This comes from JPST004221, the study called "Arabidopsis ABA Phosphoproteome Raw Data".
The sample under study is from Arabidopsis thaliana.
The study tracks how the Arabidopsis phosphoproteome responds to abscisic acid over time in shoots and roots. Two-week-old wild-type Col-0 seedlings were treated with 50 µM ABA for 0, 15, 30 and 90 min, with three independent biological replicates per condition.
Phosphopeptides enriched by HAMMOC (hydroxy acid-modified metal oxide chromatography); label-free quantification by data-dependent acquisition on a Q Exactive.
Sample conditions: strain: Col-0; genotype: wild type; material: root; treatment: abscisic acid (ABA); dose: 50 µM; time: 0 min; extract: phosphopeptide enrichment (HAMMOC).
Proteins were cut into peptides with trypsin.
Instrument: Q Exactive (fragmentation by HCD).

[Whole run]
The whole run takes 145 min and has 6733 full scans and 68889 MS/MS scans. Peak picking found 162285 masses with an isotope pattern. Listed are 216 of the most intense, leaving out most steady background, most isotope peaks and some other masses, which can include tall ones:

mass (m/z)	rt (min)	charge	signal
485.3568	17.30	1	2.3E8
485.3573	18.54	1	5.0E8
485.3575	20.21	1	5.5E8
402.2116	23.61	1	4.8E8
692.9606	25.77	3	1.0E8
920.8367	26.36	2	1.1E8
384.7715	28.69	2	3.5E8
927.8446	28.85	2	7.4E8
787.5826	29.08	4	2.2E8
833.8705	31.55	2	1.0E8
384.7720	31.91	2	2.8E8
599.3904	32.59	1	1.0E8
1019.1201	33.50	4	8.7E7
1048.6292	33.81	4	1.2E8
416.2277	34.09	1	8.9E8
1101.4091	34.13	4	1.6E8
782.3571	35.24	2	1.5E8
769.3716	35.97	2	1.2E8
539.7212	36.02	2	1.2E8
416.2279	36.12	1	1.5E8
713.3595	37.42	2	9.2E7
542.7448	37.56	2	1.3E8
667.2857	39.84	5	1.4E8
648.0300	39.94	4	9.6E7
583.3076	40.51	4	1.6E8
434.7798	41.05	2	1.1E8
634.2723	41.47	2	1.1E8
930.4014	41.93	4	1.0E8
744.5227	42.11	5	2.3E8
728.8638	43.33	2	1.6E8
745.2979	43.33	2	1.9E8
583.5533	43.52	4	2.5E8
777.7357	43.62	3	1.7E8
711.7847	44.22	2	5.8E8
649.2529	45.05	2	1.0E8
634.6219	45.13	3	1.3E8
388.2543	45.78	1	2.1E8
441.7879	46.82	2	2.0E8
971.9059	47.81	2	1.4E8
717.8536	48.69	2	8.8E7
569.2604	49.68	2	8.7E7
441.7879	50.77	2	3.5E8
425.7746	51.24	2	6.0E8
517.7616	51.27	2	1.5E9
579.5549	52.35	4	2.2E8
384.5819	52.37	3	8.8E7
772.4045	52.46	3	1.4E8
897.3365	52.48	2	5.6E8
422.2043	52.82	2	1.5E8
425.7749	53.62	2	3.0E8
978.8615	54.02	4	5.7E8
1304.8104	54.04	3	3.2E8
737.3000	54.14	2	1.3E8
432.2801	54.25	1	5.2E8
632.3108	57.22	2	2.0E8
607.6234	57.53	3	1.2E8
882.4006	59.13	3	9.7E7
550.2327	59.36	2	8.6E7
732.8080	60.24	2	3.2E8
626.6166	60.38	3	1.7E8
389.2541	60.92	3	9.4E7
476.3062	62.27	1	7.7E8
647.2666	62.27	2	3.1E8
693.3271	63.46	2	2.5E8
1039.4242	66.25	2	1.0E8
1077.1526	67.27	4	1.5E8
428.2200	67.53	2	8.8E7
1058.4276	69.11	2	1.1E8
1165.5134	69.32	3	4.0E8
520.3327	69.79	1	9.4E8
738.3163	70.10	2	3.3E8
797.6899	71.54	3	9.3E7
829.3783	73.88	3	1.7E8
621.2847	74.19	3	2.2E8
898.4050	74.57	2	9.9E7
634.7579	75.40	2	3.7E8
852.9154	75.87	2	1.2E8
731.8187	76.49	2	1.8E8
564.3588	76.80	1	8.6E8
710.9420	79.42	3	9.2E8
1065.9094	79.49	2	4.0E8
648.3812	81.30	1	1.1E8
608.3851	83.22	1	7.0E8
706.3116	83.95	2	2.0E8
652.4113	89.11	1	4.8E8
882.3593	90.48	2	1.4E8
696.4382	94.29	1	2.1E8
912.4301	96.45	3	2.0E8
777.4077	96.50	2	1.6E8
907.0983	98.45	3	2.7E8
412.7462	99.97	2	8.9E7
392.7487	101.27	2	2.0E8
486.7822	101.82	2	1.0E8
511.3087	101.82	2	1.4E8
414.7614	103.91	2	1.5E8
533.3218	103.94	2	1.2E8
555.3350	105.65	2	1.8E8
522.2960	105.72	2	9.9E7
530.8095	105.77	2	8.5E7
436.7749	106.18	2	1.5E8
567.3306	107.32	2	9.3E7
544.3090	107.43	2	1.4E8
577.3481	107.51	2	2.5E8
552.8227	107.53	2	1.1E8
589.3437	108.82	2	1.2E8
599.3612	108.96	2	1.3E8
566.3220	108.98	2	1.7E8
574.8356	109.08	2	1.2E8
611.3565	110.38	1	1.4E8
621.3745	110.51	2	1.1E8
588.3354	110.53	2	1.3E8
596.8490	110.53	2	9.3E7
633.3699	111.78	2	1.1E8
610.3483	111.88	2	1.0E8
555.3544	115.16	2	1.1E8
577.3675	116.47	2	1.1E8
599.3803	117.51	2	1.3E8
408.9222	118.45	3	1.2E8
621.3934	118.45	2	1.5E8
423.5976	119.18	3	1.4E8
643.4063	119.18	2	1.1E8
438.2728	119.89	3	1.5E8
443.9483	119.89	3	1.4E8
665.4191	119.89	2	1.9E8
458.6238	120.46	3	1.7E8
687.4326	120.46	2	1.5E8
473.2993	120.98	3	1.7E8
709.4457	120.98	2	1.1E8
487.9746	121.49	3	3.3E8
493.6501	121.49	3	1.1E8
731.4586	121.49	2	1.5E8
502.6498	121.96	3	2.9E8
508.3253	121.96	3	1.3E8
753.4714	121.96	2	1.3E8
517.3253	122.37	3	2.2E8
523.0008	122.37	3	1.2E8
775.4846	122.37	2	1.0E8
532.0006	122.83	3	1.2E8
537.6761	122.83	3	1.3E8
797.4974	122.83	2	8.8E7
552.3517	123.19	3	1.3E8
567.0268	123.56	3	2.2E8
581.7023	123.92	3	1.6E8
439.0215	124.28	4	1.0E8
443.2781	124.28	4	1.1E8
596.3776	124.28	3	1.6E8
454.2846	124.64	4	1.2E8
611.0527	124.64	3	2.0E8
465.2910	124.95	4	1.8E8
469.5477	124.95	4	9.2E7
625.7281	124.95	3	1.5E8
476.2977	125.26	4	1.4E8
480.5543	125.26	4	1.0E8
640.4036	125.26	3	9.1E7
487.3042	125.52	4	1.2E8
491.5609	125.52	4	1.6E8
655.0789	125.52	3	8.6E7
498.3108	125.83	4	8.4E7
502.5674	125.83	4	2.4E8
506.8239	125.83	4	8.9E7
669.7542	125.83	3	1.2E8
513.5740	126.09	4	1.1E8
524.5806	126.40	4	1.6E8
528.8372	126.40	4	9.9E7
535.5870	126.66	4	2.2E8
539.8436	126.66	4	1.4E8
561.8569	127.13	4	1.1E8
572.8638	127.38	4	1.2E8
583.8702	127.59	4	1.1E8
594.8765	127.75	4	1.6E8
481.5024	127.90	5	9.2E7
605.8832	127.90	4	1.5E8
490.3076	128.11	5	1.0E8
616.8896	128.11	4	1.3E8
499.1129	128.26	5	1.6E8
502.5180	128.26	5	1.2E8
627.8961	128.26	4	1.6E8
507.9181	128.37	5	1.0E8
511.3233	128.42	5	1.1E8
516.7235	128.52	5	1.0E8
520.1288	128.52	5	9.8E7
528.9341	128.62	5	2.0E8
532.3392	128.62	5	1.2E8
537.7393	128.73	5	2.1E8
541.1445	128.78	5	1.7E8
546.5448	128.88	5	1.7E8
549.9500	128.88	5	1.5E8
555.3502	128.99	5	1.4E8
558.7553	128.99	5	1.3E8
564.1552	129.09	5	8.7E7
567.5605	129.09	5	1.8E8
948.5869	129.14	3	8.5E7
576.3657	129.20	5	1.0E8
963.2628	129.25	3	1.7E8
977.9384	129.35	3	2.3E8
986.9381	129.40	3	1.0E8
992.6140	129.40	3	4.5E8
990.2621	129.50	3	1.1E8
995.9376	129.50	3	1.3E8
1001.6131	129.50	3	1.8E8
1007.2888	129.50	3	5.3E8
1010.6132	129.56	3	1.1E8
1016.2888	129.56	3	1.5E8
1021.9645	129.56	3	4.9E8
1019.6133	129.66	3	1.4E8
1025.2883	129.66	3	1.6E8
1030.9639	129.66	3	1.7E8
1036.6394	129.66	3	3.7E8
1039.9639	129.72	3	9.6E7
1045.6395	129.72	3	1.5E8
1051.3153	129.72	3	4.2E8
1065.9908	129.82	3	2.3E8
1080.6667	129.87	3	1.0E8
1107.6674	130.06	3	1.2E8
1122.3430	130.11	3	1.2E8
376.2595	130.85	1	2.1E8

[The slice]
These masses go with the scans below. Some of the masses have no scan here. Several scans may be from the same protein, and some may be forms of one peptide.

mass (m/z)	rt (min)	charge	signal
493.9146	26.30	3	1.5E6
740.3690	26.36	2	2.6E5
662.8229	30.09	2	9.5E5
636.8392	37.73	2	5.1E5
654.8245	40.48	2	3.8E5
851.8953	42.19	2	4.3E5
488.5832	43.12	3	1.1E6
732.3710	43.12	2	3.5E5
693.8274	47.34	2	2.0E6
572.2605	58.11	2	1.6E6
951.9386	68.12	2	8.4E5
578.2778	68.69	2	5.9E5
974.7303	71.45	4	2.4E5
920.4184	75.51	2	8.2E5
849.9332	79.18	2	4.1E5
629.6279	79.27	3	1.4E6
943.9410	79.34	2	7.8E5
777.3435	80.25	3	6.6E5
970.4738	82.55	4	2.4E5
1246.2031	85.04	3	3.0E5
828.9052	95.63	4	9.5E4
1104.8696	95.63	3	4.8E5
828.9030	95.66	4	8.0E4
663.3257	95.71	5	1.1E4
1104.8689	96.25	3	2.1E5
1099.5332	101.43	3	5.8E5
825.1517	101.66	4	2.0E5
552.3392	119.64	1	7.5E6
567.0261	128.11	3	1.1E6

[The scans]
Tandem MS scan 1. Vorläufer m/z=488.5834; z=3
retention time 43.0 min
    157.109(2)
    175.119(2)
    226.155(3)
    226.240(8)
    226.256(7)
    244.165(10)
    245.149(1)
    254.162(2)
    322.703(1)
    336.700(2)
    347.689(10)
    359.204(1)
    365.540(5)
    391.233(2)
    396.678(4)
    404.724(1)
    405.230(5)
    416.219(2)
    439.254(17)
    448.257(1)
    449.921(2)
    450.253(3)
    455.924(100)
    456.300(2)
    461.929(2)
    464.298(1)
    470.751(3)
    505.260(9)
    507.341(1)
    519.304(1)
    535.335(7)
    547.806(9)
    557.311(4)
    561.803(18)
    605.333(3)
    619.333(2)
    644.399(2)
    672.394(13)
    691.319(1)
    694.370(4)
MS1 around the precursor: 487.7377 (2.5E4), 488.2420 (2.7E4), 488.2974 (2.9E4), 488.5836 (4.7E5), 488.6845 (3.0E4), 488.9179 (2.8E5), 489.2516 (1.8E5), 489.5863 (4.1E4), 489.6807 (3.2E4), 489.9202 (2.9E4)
Peak identities: y(2)-H2O = 226.155; y(2) = 244.165; b(2) = 254.162; b(6)++ = 336.700; y(6)-H3PO4++ = 347.689; y(6)++ = 396.678; b(7)++ = 405.230; y(7)-H3PO4++ = 416.219; p-H3PO4+++ = 455.924; b(4) = 464.298; b(8)++ = 470.751; b(9)-H3PO4++ = 505.260; a(5) = 507.341; b(5) = 535.335; y(5)-H3PO4 = 557.311; b(10)-H3PO4++ = 561.803; y(11)-H3PO4++ = 605.333; a(6) = 644.399; b(6) = 672.394; y(6)-H3PO4 = 694.370
Candidate sequences: {"RPPLAHHMS(ph)LPK": "99%"}
From: Transcription factor bHLH122 (BHLH122, Q9C690)

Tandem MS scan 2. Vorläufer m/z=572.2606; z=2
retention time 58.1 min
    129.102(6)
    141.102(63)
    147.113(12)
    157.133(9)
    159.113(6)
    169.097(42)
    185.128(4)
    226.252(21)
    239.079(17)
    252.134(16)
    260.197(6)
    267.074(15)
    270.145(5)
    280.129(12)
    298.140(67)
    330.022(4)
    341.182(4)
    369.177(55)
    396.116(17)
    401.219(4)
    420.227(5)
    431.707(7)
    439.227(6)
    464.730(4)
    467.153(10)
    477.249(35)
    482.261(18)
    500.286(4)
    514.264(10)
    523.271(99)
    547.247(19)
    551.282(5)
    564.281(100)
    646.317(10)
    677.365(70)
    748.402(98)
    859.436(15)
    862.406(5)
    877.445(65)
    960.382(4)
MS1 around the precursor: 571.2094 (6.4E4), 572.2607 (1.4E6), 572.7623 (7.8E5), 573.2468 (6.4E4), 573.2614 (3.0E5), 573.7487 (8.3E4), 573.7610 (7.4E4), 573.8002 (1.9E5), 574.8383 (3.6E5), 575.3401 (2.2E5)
Peak identities: y(1)-H2O = 129.102; y(1) = 147.113; AL-CO internal = 157.133; b(2)-H3PO4 = 169.097; AL internal = 185.128; a(2) = 239.079; y(2) = 260.197; b(2) = 267.074; b(3)-H3PO4 = 298.140; b(4)-H3PO4 = 369.177; b(3) = 396.116; y(3) = 420.227; y(8)++ = 439.227; b(4) = 467.153; y(4) = 477.249; b(5)-H3PO4 = 482.261; p-H3PO4++ = 523.271; y(5) = 564.281; y(6) = 677.365; y(7) = 748.402; y(8)-H2O = 859.436; y(8) = 877.445
Candidate sequences: {"S(ph)VEALSGC(cam)LK": "99%"}
From: Pyruvate kinase (At3g52990, Q94KE3)

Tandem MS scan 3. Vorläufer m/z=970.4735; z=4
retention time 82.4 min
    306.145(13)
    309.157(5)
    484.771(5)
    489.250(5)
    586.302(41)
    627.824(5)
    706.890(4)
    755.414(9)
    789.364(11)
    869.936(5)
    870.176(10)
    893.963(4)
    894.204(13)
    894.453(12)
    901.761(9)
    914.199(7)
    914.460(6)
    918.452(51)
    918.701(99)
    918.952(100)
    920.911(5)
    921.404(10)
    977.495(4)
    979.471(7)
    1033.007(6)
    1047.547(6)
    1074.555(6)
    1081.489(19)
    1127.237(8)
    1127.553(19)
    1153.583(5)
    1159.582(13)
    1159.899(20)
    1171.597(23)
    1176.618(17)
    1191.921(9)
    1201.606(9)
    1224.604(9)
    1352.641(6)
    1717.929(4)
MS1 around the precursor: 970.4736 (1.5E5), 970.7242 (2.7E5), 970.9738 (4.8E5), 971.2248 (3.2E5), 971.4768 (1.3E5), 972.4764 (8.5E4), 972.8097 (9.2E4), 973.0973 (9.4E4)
Peak identities: b(3) = 306.145; PPN internal = 309.157; y(8)++ = 489.250; y(10)++ = 586.302; y(11)-H3PO4++ = 627.824; y(13)++ = 789.364; y(23)+++ = 901.761; y(32)++++ = 918.452; y(32)++++ iso1 = 918.701; y(32)++++ iso2 = 918.952; y(8) = 977.495; y(9) = 1074.555; y(18)++ = 1081.489; y(10)-H2O = 1153.583; y(10) = 1171.597; b(11) = 1176.618; y(31)+++ = 1191.921; b(16) = 1717.929
Candidate sequences: {"(pyro)-QPPPPPPRPQTPPTFVPEETQPQT(ph)PPPPNQHQTR": "90%"}
From: Choline transporter-like protein (MXE10.1, F4K425)

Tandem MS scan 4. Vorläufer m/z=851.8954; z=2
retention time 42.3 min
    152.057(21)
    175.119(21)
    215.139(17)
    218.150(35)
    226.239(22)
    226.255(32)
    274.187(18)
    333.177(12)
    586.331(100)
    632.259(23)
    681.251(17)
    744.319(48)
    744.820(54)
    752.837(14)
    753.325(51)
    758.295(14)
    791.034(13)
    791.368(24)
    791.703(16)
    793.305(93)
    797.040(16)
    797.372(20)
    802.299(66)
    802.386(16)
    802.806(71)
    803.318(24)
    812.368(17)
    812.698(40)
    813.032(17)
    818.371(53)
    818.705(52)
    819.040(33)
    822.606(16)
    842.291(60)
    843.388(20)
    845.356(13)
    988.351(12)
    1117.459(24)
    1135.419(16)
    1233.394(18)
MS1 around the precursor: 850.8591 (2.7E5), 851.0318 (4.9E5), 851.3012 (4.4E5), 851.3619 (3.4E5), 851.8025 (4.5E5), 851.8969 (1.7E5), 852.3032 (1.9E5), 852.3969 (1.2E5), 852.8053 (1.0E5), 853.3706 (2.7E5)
Peak identities: nothing assigned
Candidate sequences: not identified

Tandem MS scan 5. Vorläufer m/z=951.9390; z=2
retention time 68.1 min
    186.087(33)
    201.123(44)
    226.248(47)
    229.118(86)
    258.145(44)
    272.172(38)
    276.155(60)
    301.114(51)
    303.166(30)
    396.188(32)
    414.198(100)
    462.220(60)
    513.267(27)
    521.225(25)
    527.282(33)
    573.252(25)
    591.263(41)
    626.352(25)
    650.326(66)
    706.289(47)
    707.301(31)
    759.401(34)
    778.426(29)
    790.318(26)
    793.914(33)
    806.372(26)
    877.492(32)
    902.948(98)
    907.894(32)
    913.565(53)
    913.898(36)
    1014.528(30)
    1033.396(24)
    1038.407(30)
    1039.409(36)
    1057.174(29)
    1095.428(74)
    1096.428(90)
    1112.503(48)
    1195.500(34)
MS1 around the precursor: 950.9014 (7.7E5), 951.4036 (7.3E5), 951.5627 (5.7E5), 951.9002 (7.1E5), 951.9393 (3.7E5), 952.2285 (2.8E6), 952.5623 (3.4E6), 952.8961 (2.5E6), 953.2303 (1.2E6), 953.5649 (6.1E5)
Peak identities: y(6) = 650.326; y(14)++ = 759.401; y(7) = 778.426; y(15)-H3PO4++ = 793.914; y(8) = 877.492; p-H3PO4++ = 902.948; y(16)-NH3++ = 907.894
Candidate sequences: {"AM(ox)S(ph)PISEVDVKPGFSSR": "85%", "AM(ox)SPIS(ph)EVDVKPGFSSR": "5%"}
From: Transcription factor bHLH122 (BHLH122, Q9C690)

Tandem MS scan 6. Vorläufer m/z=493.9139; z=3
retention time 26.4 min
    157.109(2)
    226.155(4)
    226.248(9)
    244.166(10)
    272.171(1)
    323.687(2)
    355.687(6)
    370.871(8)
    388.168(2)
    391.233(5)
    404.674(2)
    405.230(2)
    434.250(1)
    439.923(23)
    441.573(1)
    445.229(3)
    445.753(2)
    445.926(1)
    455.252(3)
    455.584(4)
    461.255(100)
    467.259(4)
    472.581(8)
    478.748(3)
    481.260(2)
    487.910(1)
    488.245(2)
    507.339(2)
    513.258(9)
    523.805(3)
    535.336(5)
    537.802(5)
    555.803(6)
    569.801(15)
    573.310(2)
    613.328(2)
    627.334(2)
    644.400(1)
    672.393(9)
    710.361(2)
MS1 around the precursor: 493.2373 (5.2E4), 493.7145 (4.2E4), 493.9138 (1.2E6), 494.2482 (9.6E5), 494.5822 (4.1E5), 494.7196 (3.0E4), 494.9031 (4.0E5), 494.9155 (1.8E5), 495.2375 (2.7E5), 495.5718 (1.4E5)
Compared with scan 1, the neutral mass is about 15.99 Da heavier. Recurring here: scan 1's b(5), b(6), b(7)++ and y(2). Moved by the same mass, divided by the ion's charge: that scan's b(8)++ to 478.748, y(6)++ to 404.674.
Peak identities: y(2)-H2O = 226.155; y(2) = 244.166; y(6)-H3PO4++ = 355.687; y(6)++ = 404.674; b(7)++ = 405.230; p-H3PO4+++ = 461.255; p-CH4SO+++ = 472.581; b(8)++ = 478.748; p-H2O+++ = 487.910; p-H2O+++ iso1 = 488.245; a(5) = 507.339; b(9)-H3PO4++ = 513.258; b(5) = 535.336; b(10)-H3PO4++ = 569.801; y(5)-H3PO4 = 573.310; y(11)-H3PO4++ = 613.328; a(6) = 644.400; b(6) = 672.393; y(6)-H3PO4 = 710.361
Candidate sequences: {"RPPLAHHM(ox)S(ph)LPK": "99%"}
From: Transcription factor bHLH122 (BHLH122, Q9C690)

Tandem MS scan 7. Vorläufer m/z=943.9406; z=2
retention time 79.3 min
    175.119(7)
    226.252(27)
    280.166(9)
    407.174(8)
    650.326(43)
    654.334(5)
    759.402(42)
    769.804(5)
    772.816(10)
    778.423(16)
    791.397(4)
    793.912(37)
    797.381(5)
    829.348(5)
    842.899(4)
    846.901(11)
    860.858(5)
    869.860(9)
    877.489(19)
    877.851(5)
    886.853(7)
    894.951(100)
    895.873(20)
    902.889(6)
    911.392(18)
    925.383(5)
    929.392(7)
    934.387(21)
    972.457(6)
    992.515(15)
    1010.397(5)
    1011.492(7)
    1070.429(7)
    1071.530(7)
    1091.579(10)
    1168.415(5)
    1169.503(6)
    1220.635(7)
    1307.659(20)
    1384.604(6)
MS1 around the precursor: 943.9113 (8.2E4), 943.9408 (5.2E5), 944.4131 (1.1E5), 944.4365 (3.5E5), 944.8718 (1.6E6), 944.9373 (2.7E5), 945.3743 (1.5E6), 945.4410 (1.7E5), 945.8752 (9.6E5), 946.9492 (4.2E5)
Compared with scan 5, this peptide measures about 16.00 Da lighter. The peaks in common include that scan's y(6), y(7), y(8) and y(14)++.
Peak identities: y(1) = 175.119; y(6) = 650.326; y(12)++ = 654.334; y(14)++ = 759.402; y(7) = 778.423; y(15)-H3PO4++ = 793.912; b(8)-H3PO4 = 797.381; y(15)++ = 842.899; y(8) = 877.489; p-H3PO4++ = 894.951; y(9) = 992.515; b(9) = 1010.397; y(10) = 1091.579; y(11) = 1220.635; y(12) = 1307.659
Candidate sequences: {"AMS(ph)PISEVDVKPGFSSR": "99%"}
From: Transcription factor bHLH122 (BHLH122, Q9C690)

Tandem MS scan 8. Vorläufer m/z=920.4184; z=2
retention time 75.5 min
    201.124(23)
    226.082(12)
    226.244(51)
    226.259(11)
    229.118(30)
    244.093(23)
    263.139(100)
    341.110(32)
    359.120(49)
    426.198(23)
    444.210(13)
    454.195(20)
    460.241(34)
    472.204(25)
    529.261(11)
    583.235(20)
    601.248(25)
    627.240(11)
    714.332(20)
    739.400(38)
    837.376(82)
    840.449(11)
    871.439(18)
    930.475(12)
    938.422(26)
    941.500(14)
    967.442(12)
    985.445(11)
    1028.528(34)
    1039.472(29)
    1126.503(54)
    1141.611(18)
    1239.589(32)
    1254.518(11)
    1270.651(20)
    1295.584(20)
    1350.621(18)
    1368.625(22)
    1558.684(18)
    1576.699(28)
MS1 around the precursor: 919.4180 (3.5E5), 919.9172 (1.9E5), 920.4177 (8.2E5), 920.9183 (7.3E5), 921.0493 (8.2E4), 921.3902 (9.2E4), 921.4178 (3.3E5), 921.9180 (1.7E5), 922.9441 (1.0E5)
Peak identities: LS internal = 201.124; b(2)-H2O = 226.082; DI internal = 229.118; b(2) = 244.093; b(3)-H2O = 341.110; b(3) = 359.120; a(4) = 444.210; b(4)-H2O = 454.195; y(4) = 460.241; b(4) = 472.204; y(5)-H3PO4 = 529.261; b(5)-H2O = 583.235; b(5) = 601.248; y(5) = 627.240; b(6) = 714.332; y(7)-H3PO4 = 739.400; y(7) = 837.376; y(8)-H3PO4 = 840.449; y(8) = 938.422; y(9)-H3PO4 = 941.500; b(9)-H2O = 985.445; y(10)-H3PO4 = 1028.528; y(9) = 1039.472; y(10) = 1126.503; y(11)-H3PO4 = 1141.611; y(11) = 1239.589; y(12)-H3PO4 = 1270.651; y(12)-H2O = 1350.621; y(12) = 1368.625
Candidate sequences: {"ENDIELSTTPLS(ph)PSEK": "98%"}
From: F14D16.16 (Q9LMC6)

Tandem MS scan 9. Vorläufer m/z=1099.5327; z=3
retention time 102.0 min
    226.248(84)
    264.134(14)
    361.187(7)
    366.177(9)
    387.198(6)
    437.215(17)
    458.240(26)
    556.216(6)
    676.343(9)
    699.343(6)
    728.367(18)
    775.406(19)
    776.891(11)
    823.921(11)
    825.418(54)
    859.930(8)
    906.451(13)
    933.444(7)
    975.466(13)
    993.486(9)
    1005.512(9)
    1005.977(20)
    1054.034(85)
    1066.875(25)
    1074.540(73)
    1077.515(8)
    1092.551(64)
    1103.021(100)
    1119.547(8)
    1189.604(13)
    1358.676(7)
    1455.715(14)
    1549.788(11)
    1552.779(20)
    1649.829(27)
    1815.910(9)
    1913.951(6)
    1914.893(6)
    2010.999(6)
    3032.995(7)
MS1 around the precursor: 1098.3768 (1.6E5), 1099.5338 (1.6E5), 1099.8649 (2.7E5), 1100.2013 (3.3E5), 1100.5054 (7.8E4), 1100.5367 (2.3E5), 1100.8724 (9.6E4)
Peak identities: b(3) = 366.177; y(3) = 387.198; b(4) = 437.215; PPPPS(ph) internal = 556.216; b(7) = 676.343; y(6) = 699.343; y(14)++ = 728.367; b(8) = 775.406; y(15)++ = 776.891; b(17)-H3PO4++ = 823.921; y(16)++ = 825.418; y(17)-H3PO4++ = 859.930; b(9) = 906.451; y(8) = 933.444; b(10)-H2O = 975.466; b(10) = 993.486; y(20)-H3PO4++ = 1005.512; y(19)++ = 1005.977; y(21)-H3PO4++ = 1054.034; p-H3PO4+++ = 1066.875; b(11)-H2O = 1074.540; b(11) = 1092.551; y(21)++ = 1103.021; y(10) = 1119.547; b(12) = 1189.604; y(13) = 1358.676; y(14) = 1455.715; b(16)-H3PO4 = 1549.788; y(15) = 1552.779; y(16) = 1649.829; y(18)-H3PO4 = 1815.910
Candidate sequences: {"VEHAPAAVMSVPPPPS(ph)PPPPAASVFSPTNPDR": "99%"}
From: AT-hook motif nuclear-localized protein 7 (AHL7, Q4V3E0)

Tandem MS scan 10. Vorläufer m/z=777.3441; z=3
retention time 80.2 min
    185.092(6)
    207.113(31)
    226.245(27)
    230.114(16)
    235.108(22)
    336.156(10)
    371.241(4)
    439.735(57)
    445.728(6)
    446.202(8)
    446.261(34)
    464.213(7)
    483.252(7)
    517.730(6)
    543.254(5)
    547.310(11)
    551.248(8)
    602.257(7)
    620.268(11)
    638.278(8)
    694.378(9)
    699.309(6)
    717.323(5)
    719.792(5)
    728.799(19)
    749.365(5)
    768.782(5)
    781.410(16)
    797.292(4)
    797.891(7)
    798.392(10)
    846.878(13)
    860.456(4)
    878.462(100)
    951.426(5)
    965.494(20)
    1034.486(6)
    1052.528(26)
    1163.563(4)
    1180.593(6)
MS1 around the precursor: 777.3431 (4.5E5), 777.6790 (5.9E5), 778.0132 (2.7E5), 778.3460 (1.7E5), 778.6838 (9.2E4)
Peak identities: SP internal = 185.092; a(2) = 207.113; TQ internal = 230.114; b(2) = 235.108; b(3) = 336.156; y(8)++ = 439.735; b(4)-H2O = 446.202; y(4) = 446.261; b(4) = 464.213; y(9)++ = 483.252; y(5) = 547.310; b(5) = 551.248; b(6)-H2O = 620.268; b(6) = 638.278; y(6) = 694.378; y(19)+++ = 699.309; b(7)-H2O = 717.323; y(14)-H3PO4++ = 749.365; y(7) = 781.410; y(15)-H3PO4++ = 797.891; y(15)-H3PO4++ iso1 = 798.392; y(15)++ = 846.878; y(8)-H2O = 860.456; y(8) = 878.462; b(9)-H3PO4 = 951.426; y(9) = 965.494; y(10) = 1052.528; y(11)-NH3 = 1163.563; y(11) = 1180.593
Candidate sequences: {"SFTQSSPS(ph)FTQSSPSFTPTTK": "90%", "SFTQSSPSFT(ph)QSSPSFTPTTK": "5%"}
From: ATPase, vacuolar ER assembly factor, Vma12 (At5g52980, A0A654GAG5)

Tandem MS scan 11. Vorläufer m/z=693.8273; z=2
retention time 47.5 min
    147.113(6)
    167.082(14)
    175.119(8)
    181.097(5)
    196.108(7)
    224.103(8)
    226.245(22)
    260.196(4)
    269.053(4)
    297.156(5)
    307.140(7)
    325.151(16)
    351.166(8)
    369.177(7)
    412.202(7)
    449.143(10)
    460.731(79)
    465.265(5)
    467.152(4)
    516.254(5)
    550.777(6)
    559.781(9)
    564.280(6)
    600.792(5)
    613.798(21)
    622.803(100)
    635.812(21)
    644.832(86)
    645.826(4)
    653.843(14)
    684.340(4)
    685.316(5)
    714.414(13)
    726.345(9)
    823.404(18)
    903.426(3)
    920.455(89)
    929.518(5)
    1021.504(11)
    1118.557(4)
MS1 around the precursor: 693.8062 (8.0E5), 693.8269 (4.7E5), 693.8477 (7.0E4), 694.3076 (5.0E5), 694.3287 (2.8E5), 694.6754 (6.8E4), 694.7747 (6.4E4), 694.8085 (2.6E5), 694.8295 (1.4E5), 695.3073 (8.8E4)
Relative to scan 2, this peptide measures about 243.13 Da heavier. Recurring here: scan 2's y(1), y(2) and y(5).
Peak identities: y(1) = 147.113; y(2) = 260.196; y(5) = 564.280; p-H3PO4++ = 644.832; p-NH3++ = 685.316
Candidate sequences: {"S(ph)RSVEALSGC(cam)LK": "75%", "SRS(ph)VEALSGC(cam)LK": "10%"}
From: Pyruvate kinase (At3g52990, Q94KE3)

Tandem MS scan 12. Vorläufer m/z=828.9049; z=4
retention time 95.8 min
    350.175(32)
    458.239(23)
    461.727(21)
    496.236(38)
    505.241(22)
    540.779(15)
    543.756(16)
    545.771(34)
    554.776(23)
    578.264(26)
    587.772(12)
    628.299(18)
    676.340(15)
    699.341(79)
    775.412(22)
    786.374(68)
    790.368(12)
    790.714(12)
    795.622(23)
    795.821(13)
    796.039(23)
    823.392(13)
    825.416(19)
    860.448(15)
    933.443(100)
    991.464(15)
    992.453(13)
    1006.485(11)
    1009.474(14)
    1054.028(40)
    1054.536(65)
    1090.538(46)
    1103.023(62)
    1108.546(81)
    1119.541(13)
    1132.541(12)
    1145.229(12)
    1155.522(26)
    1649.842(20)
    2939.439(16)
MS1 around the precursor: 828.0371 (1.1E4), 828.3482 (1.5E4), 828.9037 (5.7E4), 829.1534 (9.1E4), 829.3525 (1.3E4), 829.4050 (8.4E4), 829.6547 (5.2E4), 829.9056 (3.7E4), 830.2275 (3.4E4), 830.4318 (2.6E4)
Compared with scan 9, the neutral mass is about 16.01 Da heavier. The peaks in common include that scan's b(7), b(8), y(6), y(8), y(10), y(16), y(16)++ and y(21)++. Moved by the same mass: scan 9's b(11) to 1108.546.
Peak identities: y(6)++ = 350.175; b(9)++ = 461.727; b(10)-H2O++ = 496.236; b(10)++ = 505.241; b(11)-H2O++ = 545.771; b(11)++ = 554.776; b(7) = 676.340; y(6) = 699.341; b(8) = 775.412; y(7) = 786.374; y(16)++ = 825.416; y(8) = 933.443; b(10)-H2O = 991.464; b(10) = 1009.474; y(21)-H3PO4++ = 1054.028; y(21)-H3PO4++ iso1 = 1054.536; b(11)-H2O = 1090.538; y(21)++ = 1103.023; b(11) = 1108.546; y(10) = 1119.541; y(16) = 1649.842
Candidate sequences: {"VEHAPAAVM(ox)SVPPPPS(ph)PPPPAASVFSPTNPDR": "90%"}
From: AT-hook motif nuclear-localized protein 7 (AHL7, Q4V3E0)

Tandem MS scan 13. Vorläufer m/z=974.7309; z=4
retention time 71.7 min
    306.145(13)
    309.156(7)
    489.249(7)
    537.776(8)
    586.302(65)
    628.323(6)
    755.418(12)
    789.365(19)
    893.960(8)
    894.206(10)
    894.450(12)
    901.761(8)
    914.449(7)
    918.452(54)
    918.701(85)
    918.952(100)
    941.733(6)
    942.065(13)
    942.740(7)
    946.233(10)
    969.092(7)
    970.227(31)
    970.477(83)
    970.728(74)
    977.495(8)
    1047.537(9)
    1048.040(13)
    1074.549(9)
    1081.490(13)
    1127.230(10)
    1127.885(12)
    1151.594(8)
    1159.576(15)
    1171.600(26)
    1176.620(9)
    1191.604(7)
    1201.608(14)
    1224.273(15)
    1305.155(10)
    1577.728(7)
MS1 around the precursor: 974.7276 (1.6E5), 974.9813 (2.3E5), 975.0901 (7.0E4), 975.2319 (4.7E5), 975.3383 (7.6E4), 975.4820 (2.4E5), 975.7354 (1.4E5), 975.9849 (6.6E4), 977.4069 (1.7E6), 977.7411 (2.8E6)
Against scan 3, this peptide measures about 17.03 Da heavier. Shared peaks include that scan's y(8)++, y(9), y(10), y(10)++, y(13)++, y(18)++, y(23)+++ and y(32)++++.
Peak identities: b(3)-NH3 = 306.145; PPN internal = 309.156; y(8)++ = 489.249; y(9)++ = 537.776; y(10)++ = 586.302; y(13)++ = 789.365; y(23)+++ = 901.761; y(32)++++ = 918.452; y(32)++++ iso1 = 918.701; y(32)++++ iso2 = 918.952; p-H2O++++ = 970.227; p-NH3++++ = 970.477; p-NH3++++ iso1 = 970.728; y(8) = 977.495; y(9) = 1074.549; y(18)++ = 1081.490; y(29)+++ = 1127.230; b(21)-NH3++ = 1151.594; y(30)+++ = 1159.576; y(10) = 1171.600; b(11)-NH3 = 1176.620; y(32)+++ = 1224.273; y(13) = 1577.728
Candidate sequences: {"QPPPPPPRPQTPPTFVPEETQPQT(ph)PPPPNQHQTR": "90%"}
From: Choline transporter-like protein (MXE10.1, F4K425)

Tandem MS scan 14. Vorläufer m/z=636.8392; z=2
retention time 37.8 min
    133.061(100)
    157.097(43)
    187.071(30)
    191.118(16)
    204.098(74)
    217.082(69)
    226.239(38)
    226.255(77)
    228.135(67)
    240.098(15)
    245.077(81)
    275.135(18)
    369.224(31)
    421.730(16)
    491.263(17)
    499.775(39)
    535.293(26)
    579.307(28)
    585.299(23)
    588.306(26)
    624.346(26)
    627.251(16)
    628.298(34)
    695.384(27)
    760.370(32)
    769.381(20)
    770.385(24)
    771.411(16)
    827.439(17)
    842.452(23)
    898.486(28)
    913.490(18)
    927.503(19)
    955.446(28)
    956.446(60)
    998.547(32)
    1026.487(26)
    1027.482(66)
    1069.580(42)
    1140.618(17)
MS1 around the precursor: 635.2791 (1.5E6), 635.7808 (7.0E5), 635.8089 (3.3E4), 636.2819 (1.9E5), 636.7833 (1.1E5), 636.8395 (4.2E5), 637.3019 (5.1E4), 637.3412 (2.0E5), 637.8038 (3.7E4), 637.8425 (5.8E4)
Peak identities: y(1) = 133.061; b(2) = 157.097; y(2)-NH3 = 187.071; y(2) = 204.098; b(3) = 228.135; y(3) = 275.135; b(11)-NH3++ = 491.263; b(11)++ = 499.775; b(12)++ = 535.293; y(7) = 585.299; y(9) = 827.439; b(10) = 927.503; b(11) = 998.547; b(12) = 1069.580; b(13) = 1140.618
Candidate sequences: {"GVAFANKPAAAAAN": "99%"}
From: Malate dehydrogenase, chloroplastic (At3g47520, Q9SN86)

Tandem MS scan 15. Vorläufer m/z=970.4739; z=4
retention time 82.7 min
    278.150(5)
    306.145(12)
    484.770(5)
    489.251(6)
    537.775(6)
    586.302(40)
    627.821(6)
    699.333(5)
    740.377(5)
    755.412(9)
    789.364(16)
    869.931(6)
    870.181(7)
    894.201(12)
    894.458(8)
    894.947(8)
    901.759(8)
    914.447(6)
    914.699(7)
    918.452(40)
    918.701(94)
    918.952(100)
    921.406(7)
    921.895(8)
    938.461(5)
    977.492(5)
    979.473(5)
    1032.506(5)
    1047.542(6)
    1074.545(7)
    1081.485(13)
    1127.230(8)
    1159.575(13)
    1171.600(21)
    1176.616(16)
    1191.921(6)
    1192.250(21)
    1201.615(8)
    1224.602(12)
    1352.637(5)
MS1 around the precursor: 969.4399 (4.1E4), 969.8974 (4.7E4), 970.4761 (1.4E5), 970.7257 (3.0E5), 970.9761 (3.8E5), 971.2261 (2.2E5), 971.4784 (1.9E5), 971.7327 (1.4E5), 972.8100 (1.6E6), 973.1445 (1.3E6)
The same precursor as scan 3 and at about the same time. Shared peaks include scan 3's y(9), y(10), y(10)++, y(13)++, y(18)++, y(23)+++, y(31)+++ and y(32)++++.
Peak identities: a(3) = 278.150; b(3) = 306.145; y(8)++ = 489.251; y(9)++ = 537.775; y(10)++ = 586.302; y(11)-H3PO4++ = 627.821; y(13)-H3PO4++ = 740.377; y(13)++ = 789.364; y(23)+++ = 901.759; y(32)++++ = 918.452; y(32)++++ iso1 = 918.701; y(32)++++ iso2 = 918.952; y(8) = 977.492; y(18)-H3PO4++ = 1032.506; y(9) = 1074.545; y(18)++ = 1081.485; y(30)+++ = 1159.575; y(10) = 1171.600; b(11) = 1176.616; y(31)+++ = 1191.921; y(31)+++ iso1 = 1192.250
Candidate sequences: {"(pyro)-QPPPPPPRPQTPPTFVPEETQPQT(ph)PPPPNQHQTR": "90%"}
From: Choline transporter-like protein (MXE10.1, F4K425)

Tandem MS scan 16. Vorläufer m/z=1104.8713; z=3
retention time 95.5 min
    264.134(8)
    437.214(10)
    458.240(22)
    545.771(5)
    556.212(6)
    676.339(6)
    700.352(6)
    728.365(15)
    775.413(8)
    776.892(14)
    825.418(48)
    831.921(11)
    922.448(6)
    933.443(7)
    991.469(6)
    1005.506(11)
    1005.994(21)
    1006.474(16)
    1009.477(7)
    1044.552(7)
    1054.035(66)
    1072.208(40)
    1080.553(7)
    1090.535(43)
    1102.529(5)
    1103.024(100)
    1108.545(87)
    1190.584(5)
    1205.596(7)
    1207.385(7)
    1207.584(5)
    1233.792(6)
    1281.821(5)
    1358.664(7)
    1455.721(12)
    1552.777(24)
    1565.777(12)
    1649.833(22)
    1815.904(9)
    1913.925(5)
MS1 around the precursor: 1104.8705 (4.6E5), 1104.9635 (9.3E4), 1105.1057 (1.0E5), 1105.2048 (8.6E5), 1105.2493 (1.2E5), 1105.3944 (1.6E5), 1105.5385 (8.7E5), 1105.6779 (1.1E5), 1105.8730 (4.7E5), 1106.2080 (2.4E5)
The same neutral mass as scan 12, in a different charge state and at about the same time. The peaks in common include scan 12's b(7), b(8), b(10), b(11), y(8), y(16), y(16)++ and y(21)++.
Peak identities: b(4) = 437.214; b(11)-H2O++ = 545.771; PPPPS(ph) internal = 556.212; b(7) = 676.339; b(14)++ = 700.352; y(14)++ = 728.365; b(8) = 775.413; y(15)++ = 776.892; y(16)++ = 825.418; b(17)-H3PO4++ = 831.921; b(9) = 922.448; y(8) = 933.443; b(10)-H2O = 991.469; y(20)-H3PO4++ = 1005.506; b(10) = 1009.477; b(11)-CH4SO = 1044.552; y(21)-H3PO4++ = 1054.035; p-H3PO4+++ = 1072.208; a(11) = 1080.553; b(11)-H2O = 1090.535; y(21)++ = 1103.024; b(11) = 1108.545; y(11) = 1190.584; b(12) = 1205.596; y(13) = 1358.664; y(14) = 1455.721; y(15) = 1552.777; b(16)-H3PO4 = 1565.777; y(16) = 1649.833; y(18)-H3PO4 = 1815.904
Candidate sequences: {"VEHAPAAVM(ox)SVPPPPS(ph)PPPPAASVFSPTNPDR": "90%"}
From: AT-hook motif nuclear-localized protein 7 (AHL7, Q4V3E0)

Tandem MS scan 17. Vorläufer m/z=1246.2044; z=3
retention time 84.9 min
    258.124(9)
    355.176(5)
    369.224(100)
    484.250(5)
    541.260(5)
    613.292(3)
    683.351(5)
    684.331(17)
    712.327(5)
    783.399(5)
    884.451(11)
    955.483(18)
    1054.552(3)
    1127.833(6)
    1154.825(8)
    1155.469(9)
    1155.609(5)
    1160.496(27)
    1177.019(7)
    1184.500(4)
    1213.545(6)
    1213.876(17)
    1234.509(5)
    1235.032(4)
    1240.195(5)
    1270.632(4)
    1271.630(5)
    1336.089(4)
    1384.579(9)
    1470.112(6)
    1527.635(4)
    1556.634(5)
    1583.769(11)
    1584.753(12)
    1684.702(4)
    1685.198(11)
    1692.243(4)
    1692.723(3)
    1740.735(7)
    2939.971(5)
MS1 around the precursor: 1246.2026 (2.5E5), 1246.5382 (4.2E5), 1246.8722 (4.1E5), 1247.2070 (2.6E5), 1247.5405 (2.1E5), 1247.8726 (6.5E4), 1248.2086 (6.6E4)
Peak identities: nothing assigned
Candidate sequences: not identified

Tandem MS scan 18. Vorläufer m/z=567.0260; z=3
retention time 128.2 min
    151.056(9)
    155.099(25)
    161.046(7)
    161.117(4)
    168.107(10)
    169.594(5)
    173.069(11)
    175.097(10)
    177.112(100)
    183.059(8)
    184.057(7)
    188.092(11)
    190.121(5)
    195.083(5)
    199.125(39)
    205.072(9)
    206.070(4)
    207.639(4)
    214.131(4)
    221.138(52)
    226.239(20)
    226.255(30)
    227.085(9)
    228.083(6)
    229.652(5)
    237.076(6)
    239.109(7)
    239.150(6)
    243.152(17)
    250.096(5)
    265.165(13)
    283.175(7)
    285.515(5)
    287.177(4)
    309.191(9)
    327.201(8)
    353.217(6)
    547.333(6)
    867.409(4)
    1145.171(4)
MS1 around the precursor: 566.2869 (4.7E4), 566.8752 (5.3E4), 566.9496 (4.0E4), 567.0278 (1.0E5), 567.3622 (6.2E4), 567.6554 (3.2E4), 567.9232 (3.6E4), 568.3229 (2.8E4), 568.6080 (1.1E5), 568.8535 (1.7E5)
Peak identities: nothing assigned
Candidate sequences: unidentified

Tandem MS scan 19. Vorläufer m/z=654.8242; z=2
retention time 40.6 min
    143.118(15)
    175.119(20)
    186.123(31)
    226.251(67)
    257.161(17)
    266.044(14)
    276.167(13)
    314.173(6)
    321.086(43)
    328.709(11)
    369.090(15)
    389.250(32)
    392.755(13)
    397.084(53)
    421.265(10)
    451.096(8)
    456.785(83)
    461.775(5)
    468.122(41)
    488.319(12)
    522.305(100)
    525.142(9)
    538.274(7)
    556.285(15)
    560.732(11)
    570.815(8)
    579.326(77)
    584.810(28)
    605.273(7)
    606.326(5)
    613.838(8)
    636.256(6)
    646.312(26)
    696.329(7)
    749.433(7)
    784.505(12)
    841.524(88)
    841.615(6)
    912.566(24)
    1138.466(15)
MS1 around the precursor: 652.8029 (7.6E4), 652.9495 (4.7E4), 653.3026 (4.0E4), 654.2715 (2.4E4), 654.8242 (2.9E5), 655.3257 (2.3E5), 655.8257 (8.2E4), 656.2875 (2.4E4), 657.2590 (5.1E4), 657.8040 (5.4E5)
Peak identities: y(1) = 175.119; GK internal = 186.123; AGK internal = 257.161; b(2) = 266.044; y(2) = 276.167; y(6)++ = 328.709; a(3) = 369.090; y(3) = 389.250; y(7)++ = 392.755; b(3) = 397.084; y(8)++ = 421.265; b(4)-NH3 = 451.096; y(9)++ = 456.785; b(4) = 468.122; y(4) = 488.319; y(10)++ = 522.305; b(5) = 525.142; y(11)-NH3++ = 570.815; y(11)++ = 579.326; p-NH3++ = 646.312; y(7) = 784.505; y(8) = 841.524; y(9) = 912.566
Candidate sequences: {"C(triox)NMAGKPAVLTR": "90%"}
From: Pyruvate kinase (At3g52990, Q94KE3)

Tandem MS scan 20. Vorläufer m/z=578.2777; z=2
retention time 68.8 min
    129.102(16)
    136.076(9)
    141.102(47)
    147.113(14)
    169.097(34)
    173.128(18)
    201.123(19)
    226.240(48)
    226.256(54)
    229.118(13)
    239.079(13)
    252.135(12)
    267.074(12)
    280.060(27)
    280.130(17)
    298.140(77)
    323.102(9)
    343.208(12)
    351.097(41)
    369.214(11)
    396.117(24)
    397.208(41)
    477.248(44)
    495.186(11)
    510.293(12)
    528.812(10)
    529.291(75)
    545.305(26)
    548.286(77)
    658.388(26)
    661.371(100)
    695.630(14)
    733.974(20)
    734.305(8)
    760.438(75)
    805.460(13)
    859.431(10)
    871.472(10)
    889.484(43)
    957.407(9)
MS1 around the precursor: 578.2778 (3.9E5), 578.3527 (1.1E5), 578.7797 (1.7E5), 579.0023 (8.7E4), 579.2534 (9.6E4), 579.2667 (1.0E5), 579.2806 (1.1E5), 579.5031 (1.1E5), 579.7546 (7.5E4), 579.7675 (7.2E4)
Peak identities: y(1)-H2O = 129.102; y(1) = 147.113; b(2)-H3PO4 = 169.097; VE-CO internal = 201.123; VE internal = 229.118; a(2) = 239.079; b(2) = 267.074; b(3)-H3PO4 = 298.140; b(3) = 396.117; b(4)-H3PO4 = 397.208; y(4) = 477.248; b(4) = 495.186; b(5)-H3PO4 = 510.293; p-H3PO4++ = 529.291; y(5) = 548.286; y(6) = 661.371; y(7) = 760.438; y(8)-H2O = 871.472; y(8) = 889.484
Candidate sequences: {"S(ph)VEVIAGC(cam)LK": "99%"}
From: a variant or close relative of Pyruvate kinase (At3g52990, Q94KE3)

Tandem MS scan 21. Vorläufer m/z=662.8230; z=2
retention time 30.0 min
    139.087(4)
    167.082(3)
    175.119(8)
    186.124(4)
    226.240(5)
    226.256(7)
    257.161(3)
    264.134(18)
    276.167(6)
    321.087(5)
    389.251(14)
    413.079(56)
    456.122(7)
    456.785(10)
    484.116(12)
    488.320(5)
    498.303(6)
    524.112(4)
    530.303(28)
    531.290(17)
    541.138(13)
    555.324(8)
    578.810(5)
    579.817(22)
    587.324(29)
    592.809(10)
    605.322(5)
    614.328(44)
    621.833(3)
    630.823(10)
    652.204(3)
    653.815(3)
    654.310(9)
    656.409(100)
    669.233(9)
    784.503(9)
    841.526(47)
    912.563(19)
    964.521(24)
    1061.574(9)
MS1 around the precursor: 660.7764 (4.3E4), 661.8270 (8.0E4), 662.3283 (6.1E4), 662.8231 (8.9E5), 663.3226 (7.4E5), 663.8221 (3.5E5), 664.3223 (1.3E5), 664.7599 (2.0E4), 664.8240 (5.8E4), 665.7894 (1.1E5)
Against scan 19, this peptide measures about 16.00 Da heavier. Recurring here: that scan's y(1), y(2), y(3), y(4), y(7), y(8), y(9) and y(9)++. Shifted by that mass, divided by the ion's charge: scan 19's b(3) to 413.079, b(4) to 484.116, b(5) to 541.138, y(10)++ to 530.303, y(11)++ to 587.324.
Peak identities: y(1) = 175.119; GK internal = 186.124; AGK internal = 257.161; y(2) = 276.167; y(3) = 389.251; b(3) = 413.079; a(4) = 456.122; y(9)++ = 456.785; b(4) = 484.116; y(4) = 488.320; y(10)-CH4SO++ = 498.303; b(5)-NH3 = 524.112; y(10)++ = 530.303; b(5) = 541.138; y(11)-CH4SO++ = 555.324; y(11)-NH3++ = 578.810; y(11)++ = 587.324; p-CH4SO++ = 630.823; b(6)-NH3 = 652.204; p-H2O++ = 653.815; p-NH3++ = 654.310; y(6) = 656.409; b(6) = 669.233; y(7) = 784.503; y(8) = 841.526; y(9) = 912.563
Candidate sequences: {"C(triox)NM(ox)AGKPAVLTR": "90%"}
From: Pyruvate kinase (At3g52990, Q94KE3)

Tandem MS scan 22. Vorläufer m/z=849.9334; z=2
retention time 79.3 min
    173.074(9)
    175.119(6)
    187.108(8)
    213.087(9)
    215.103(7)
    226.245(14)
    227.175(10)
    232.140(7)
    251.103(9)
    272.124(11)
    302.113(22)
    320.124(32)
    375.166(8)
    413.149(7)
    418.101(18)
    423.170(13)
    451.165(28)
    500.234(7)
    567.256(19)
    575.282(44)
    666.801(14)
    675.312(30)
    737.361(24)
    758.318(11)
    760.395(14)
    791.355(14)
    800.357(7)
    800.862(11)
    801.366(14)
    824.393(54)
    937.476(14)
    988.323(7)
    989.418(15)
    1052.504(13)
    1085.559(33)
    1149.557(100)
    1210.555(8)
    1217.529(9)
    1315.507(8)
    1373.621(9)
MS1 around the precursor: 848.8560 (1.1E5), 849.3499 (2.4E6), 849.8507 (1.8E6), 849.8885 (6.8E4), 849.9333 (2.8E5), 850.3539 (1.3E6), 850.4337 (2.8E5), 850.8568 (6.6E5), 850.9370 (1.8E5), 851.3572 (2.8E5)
Peak identities: b(2) = 227.175; y(8)-NH3 = 801.366; y(12) = 1210.555; y(13) = 1373.621
Candidate sequences: {"ILVYGATYGGELEDAK": "60%"}
From: Glutathione reductase (AT9943_LOCUS11917, A0A7G2EQ54), if the peptide is right

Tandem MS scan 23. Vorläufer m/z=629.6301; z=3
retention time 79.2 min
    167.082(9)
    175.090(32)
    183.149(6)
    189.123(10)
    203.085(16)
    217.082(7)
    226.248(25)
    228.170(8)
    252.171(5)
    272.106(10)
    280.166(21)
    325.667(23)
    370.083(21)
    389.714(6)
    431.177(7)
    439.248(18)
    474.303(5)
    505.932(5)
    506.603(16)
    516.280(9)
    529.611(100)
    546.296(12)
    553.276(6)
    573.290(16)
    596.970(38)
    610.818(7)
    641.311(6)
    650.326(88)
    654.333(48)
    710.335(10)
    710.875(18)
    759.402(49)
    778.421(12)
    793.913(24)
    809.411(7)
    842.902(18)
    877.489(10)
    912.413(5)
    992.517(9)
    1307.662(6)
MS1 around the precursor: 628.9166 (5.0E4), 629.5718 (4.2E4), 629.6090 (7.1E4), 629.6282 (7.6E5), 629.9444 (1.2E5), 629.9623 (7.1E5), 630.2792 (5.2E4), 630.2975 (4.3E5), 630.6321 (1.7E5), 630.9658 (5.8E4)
The same neutral mass as scan 7, in a different charge state and at about the same time. Recurring here: scan 7's y(6), y(7), y(8), y(9), y(12), y(12)++, y(14)++ and y(15)++.
Peak identities: a(2) = 175.090; b(2) = 203.085; SE internal = 217.082; VK internal = 228.170; b(3)-H3PO4 = 272.106; y(6)++ = 325.667; b(3) = 370.083; y(7)++ = 389.714; SEVD internal = 431.177; y(8)++ = 439.248; y(14)+++ = 506.603; y(10)++ = 546.296; y(5) = 553.276; p-H3PO4+++ = 596.970; y(11)++ = 610.818; PISEVD internal = 641.311; y(6) = 650.326; y(12)++ = 654.333; y(13)++ = 710.875; y(14)++ = 759.402; y(7) = 778.421; y(15)-H3PO4++ = 793.913; y(15)++ = 842.902; y(8) = 877.489; b(9)-H3PO4 = 912.413; y(9) = 992.517; y(12) = 1307.662
Candidate sequences: {"AMS(ph)PISEVDVKPGFSSR": "99%"}
From: Transcription factor bHLH122 (BHLH122, Q9C690)

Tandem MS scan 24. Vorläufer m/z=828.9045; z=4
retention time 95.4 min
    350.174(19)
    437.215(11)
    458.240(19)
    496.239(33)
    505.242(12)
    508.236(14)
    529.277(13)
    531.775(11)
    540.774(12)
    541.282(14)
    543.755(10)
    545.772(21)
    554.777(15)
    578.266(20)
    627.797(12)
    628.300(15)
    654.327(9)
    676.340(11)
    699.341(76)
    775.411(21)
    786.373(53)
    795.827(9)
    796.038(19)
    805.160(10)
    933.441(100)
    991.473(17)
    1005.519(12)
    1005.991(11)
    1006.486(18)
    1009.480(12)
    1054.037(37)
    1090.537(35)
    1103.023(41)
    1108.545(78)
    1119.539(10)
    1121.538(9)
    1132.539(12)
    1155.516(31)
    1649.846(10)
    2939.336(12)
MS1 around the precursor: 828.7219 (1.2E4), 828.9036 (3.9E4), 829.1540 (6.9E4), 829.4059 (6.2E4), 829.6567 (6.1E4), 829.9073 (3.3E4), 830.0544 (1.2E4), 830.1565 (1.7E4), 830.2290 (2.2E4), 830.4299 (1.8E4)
Same precursor as scan 12 and at about the same time. Shared peaks include scan 12's b(11), b(11)++, y(6), y(6)++, y(7), y(8), y(10) and y(21)++.
Peak identities: y(6)++ = 350.174; b(4) = 437.215; b(10)-H2O++ = 496.239; b(10)++ = 505.242; b(11)-H2O++ = 545.772; b(11)++ = 554.777; b(7) = 676.340; y(6) = 699.341; b(8) = 775.411; y(7) = 786.373; y(8) = 933.441; b(10)-H2O = 991.473; b(10) = 1009.480; y(21)-H3PO4++ = 1054.037; b(11)-H2O = 1090.537; y(21)++ = 1103.023; b(11) = 1108.545; y(10) = 1119.539
Candidate sequences: {"VEHAPAAVM(ox)SVPPPPS(ph)PPPPAASVFSPTNPDR": "90%"}
From: AT-hook motif nuclear-localized protein 7 (AHL7, Q4V3E0)

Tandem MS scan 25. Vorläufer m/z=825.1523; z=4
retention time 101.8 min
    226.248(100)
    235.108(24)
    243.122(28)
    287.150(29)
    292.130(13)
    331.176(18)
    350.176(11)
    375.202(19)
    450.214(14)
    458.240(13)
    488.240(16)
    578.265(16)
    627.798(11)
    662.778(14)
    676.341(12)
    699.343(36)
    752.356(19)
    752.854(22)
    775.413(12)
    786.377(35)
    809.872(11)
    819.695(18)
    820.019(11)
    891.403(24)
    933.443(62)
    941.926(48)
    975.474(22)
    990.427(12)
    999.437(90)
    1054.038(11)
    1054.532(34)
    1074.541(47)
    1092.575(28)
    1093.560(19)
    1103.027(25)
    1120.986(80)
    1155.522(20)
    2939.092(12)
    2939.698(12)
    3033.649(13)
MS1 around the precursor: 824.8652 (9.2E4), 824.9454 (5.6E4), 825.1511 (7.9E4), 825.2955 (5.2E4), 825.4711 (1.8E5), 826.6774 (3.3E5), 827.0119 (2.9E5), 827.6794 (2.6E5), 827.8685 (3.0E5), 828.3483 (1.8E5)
Peak identities: y(6)++ = 350.176; b(10)-H2O++ = 488.240; b(7) = 676.341; y(6) = 699.343; b(8) = 775.413; y(7) = 786.377; y(8) = 933.443; b(10)-H2O = 975.474; y(21)-H3PO4++ = 1054.038; y(21)-H3PO4++ iso1 = 1054.532; b(11)-H2O = 1074.541; y(21)++ = 1103.027
Candidate sequences: {"VEHAPAAVMSVPPPPS(ph)PPPPAASVFSPTNPDR at M+1": "30%", "VEHAPAAVMSVPPPPSPPPPAAS(ph)VFSPTNPDR at M+1": "25%", "VEHAPAAVMS(ph)VPPPPSPPPPAASVFSPTNPDR at M+1": "5%"}
From: AT-hook motif nuclear-localized protein 7 (AHL7, Q4V3E0), if the peptide is right

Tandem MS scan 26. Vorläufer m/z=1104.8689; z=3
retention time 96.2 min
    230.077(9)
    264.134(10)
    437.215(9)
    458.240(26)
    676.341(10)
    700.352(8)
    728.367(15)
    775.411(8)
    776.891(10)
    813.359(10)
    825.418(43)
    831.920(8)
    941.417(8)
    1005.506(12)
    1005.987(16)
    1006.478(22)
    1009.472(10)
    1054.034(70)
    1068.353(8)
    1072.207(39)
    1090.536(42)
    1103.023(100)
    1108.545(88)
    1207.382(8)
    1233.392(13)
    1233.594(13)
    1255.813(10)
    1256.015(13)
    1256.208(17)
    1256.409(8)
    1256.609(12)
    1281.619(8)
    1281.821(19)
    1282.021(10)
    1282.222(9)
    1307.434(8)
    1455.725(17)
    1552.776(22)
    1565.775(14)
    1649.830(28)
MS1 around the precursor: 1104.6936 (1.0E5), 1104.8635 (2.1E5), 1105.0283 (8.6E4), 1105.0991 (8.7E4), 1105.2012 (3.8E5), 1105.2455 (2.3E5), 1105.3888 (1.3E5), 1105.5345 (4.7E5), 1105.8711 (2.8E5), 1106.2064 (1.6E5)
The same neutral mass as scan 24, at another charge. The peaks in common include that scan's b(4), b(7), b(8), b(10), b(11) and y(21)++.
Peak identities: b(4) = 437.215; b(7) = 676.341; b(14)++ = 700.352; y(14)++ = 728.367; b(8) = 775.411; y(15)++ = 776.891; y(16)++ = 825.418; b(17)-H3PO4++ = 831.920; y(20)-H3PO4++ = 1005.506; b(10) = 1009.472; y(21)-H3PO4++ = 1054.034; p-H3PO4+++ = 1072.207; b(11)-H2O = 1090.536; y(21)++ = 1103.023; b(11) = 1108.545; y(14) = 1455.725; y(15) = 1552.776; b(16)-H3PO4 = 1565.775; y(16) = 1649.830
Candidate sequences: {"VEHAPAAVM(ox)SVPPPPS(ph)PPPPAASVFSPTNPDR": "90%"}
From: AT-hook motif nuclear-localized protein 7 (AHL7, Q4V3E0)

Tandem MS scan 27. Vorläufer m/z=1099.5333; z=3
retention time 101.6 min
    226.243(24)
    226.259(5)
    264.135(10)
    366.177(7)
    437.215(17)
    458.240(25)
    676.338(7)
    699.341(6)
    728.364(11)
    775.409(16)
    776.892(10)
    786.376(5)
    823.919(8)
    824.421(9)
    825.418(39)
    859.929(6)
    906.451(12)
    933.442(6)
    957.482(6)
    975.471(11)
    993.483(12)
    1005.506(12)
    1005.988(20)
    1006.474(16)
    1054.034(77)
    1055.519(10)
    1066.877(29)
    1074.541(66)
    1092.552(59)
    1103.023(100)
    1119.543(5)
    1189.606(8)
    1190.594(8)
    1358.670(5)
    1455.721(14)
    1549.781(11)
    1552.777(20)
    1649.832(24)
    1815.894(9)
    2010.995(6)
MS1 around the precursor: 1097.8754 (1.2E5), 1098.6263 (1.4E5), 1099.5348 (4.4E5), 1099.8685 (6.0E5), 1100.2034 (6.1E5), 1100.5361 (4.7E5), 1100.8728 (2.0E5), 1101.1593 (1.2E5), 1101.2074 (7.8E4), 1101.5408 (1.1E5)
The same precursor as scan 9 and at about the same time. The peaks in common include that scan's y(13), y(14), y(14)++, y(15), y(15)++, y(16), y(16)++ and y(21)++.
Peak identities: b(3) = 366.177; b(4) = 437.215; b(7) = 676.338; y(6) = 699.341; y(14)++ = 728.364; b(8) = 775.409; y(15)++ = 776.892; y(7) = 786.376; b(17)-H3PO4++ = 823.919; b(17)-H3PO4++ iso1 = 824.421; y(16)++ = 825.418; y(17)-H3PO4++ = 859.929; b(9) = 906.451; y(8) = 933.442; b(10)-H2O = 975.471; b(10) = 993.483; y(20)-H3PO4++ = 1005.506; y(21)-H3PO4++ = 1054.034; p-H3PO4+++ = 1066.877; b(11)-H2O = 1074.541; b(11) = 1092.552; y(21)++ = 1103.023; y(10) = 1119.543; b(12) = 1189.606; y(13) = 1358.670; y(14) = 1455.721; b(16)-H3PO4 = 1549.781; y(15) = 1552.777; y(16) = 1649.832; y(18)-H3PO4 = 1815.894
Candidate sequences: {"VEHAPAAVMSVPPPPS(ph)PPPPAASVFSPTNPDR": "99%"}
From: AT-hook motif nuclear-localized protein 7 (AHL7, Q4V3E0)

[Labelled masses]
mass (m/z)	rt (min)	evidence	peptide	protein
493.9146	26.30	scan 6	RPPLAHHM(ox)S(ph)LPK	BHLH122
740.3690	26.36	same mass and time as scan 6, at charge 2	RPPLAHHM(ox)S(ph)LPK	BHLH122
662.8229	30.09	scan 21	C(triox)NM(ox)AGKPAVLTR	Pyruvate kinase (Q94KE3)
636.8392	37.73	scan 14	GVAFANKPAAAAAN	At3g47520
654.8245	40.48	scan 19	C(triox)NMAGKPAVLTR	Pyruvate kinase (Q94KE3)
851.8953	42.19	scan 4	unassigned	-
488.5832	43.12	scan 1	RPPLAHHMS(ph)LPK	BHLH122
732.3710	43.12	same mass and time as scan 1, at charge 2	RPPLAHHMS(ph)LPK	BHLH122
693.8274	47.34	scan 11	S(ph)RSVEALSGC(cam)LK (site uncertain)	Pyruvate kinase (Q94KE3)
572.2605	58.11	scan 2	S(ph)VEALSGC(cam)LK	Pyruvate kinase (Q94KE3)
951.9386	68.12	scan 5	AM(ox)S(ph)PISEVDVKPGFSSR (site uncertain)	BHLH122
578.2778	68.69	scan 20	S(ph)VEVIAGC(cam)LK	a variant or close relative of Pyruvate kinase (Q94KE3)
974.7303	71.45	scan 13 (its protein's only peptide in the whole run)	QPPPPPPRPQTPPTFVPEETQPQT(ph)PPPPNQHQTR	MXE10.1 (rests on one peptide)
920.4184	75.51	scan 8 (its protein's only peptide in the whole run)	ENDIELSTTPLS(ph)PSEK	F14D16.16 (Q9LMC6) (rests on one peptide)
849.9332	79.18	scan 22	ILVYGATYGGELEDAK (uncertain)	Glutathione reductase (A0A7G2EQ54), if the peptide is right
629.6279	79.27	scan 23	AMS(ph)PISEVDVKPGFSSR	BHLH122
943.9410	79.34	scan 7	AMS(ph)PISEVDVKPGFSSR	BHLH122
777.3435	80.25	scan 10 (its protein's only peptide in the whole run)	SFTQSSPS(ph)FTQSSPSFTPTTK (site uncertain)	ATPase, vacuolar ER assembly factor, Vma12 (A0A654GAG5) (rests on one peptide)
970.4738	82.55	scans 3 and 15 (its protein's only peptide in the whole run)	(pyro)-QPPPPPPRPQTPPTFVPEETQPQT(ph)PPPPNQHQTR	MXE10.1 (rests on one peptide)
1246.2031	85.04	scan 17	unassigned	-
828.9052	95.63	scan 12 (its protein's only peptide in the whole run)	VEHAPAAVM(ox)SVPPPPS(ph)PPPPAASVFSPTNPDR	AHL7 (rests on one peptide)
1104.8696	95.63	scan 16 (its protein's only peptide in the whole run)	VEHAPAAVM(ox)SVPPPPS(ph)PPPPAASVFSPTNPDR	AHL7 (rests on one peptide)
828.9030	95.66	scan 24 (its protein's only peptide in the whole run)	VEHAPAAVM(ox)SVPPPPS(ph)PPPPAASVFSPTNPDR	AHL7 (rests on one peptide)
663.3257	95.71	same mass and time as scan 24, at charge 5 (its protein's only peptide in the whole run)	VEHAPAAVM(ox)SVPPPPS(ph)PPPPAASVFSPTNPDR	AHL7 (rests on one peptide)
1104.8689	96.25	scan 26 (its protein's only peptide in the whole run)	VEHAPAAVM(ox)SVPPPPS(ph)PPPPAASVFSPTNPDR	AHL7 (rests on one peptide)
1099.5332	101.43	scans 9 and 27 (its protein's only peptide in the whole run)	VEHAPAAVMSVPPPPS(ph)PPPPAASVFSPTNPDR	AHL7 (rests on one peptide)
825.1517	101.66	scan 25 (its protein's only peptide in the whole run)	VEHAPAAVMSVPPPPS(ph)PPPPAASVFSPTNPDR at M+1 (only a guess)	AHL7, if the peptide is right (rests on one peptide)
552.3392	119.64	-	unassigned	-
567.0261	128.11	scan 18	unassigned	-

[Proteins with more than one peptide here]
- Scans 1, 5, 6, 7 and 23: 2 peptides of Transcription factor bHLH122 (BHLH122, Q9C690). These scans cover residues 211-227 and 276-287 of its 379 residues.
- Scans 2, 11, 19, 20 and 21: 4 peptides of Pyruvate kinase (At3g52990, Q94KE3) or of its close relatives.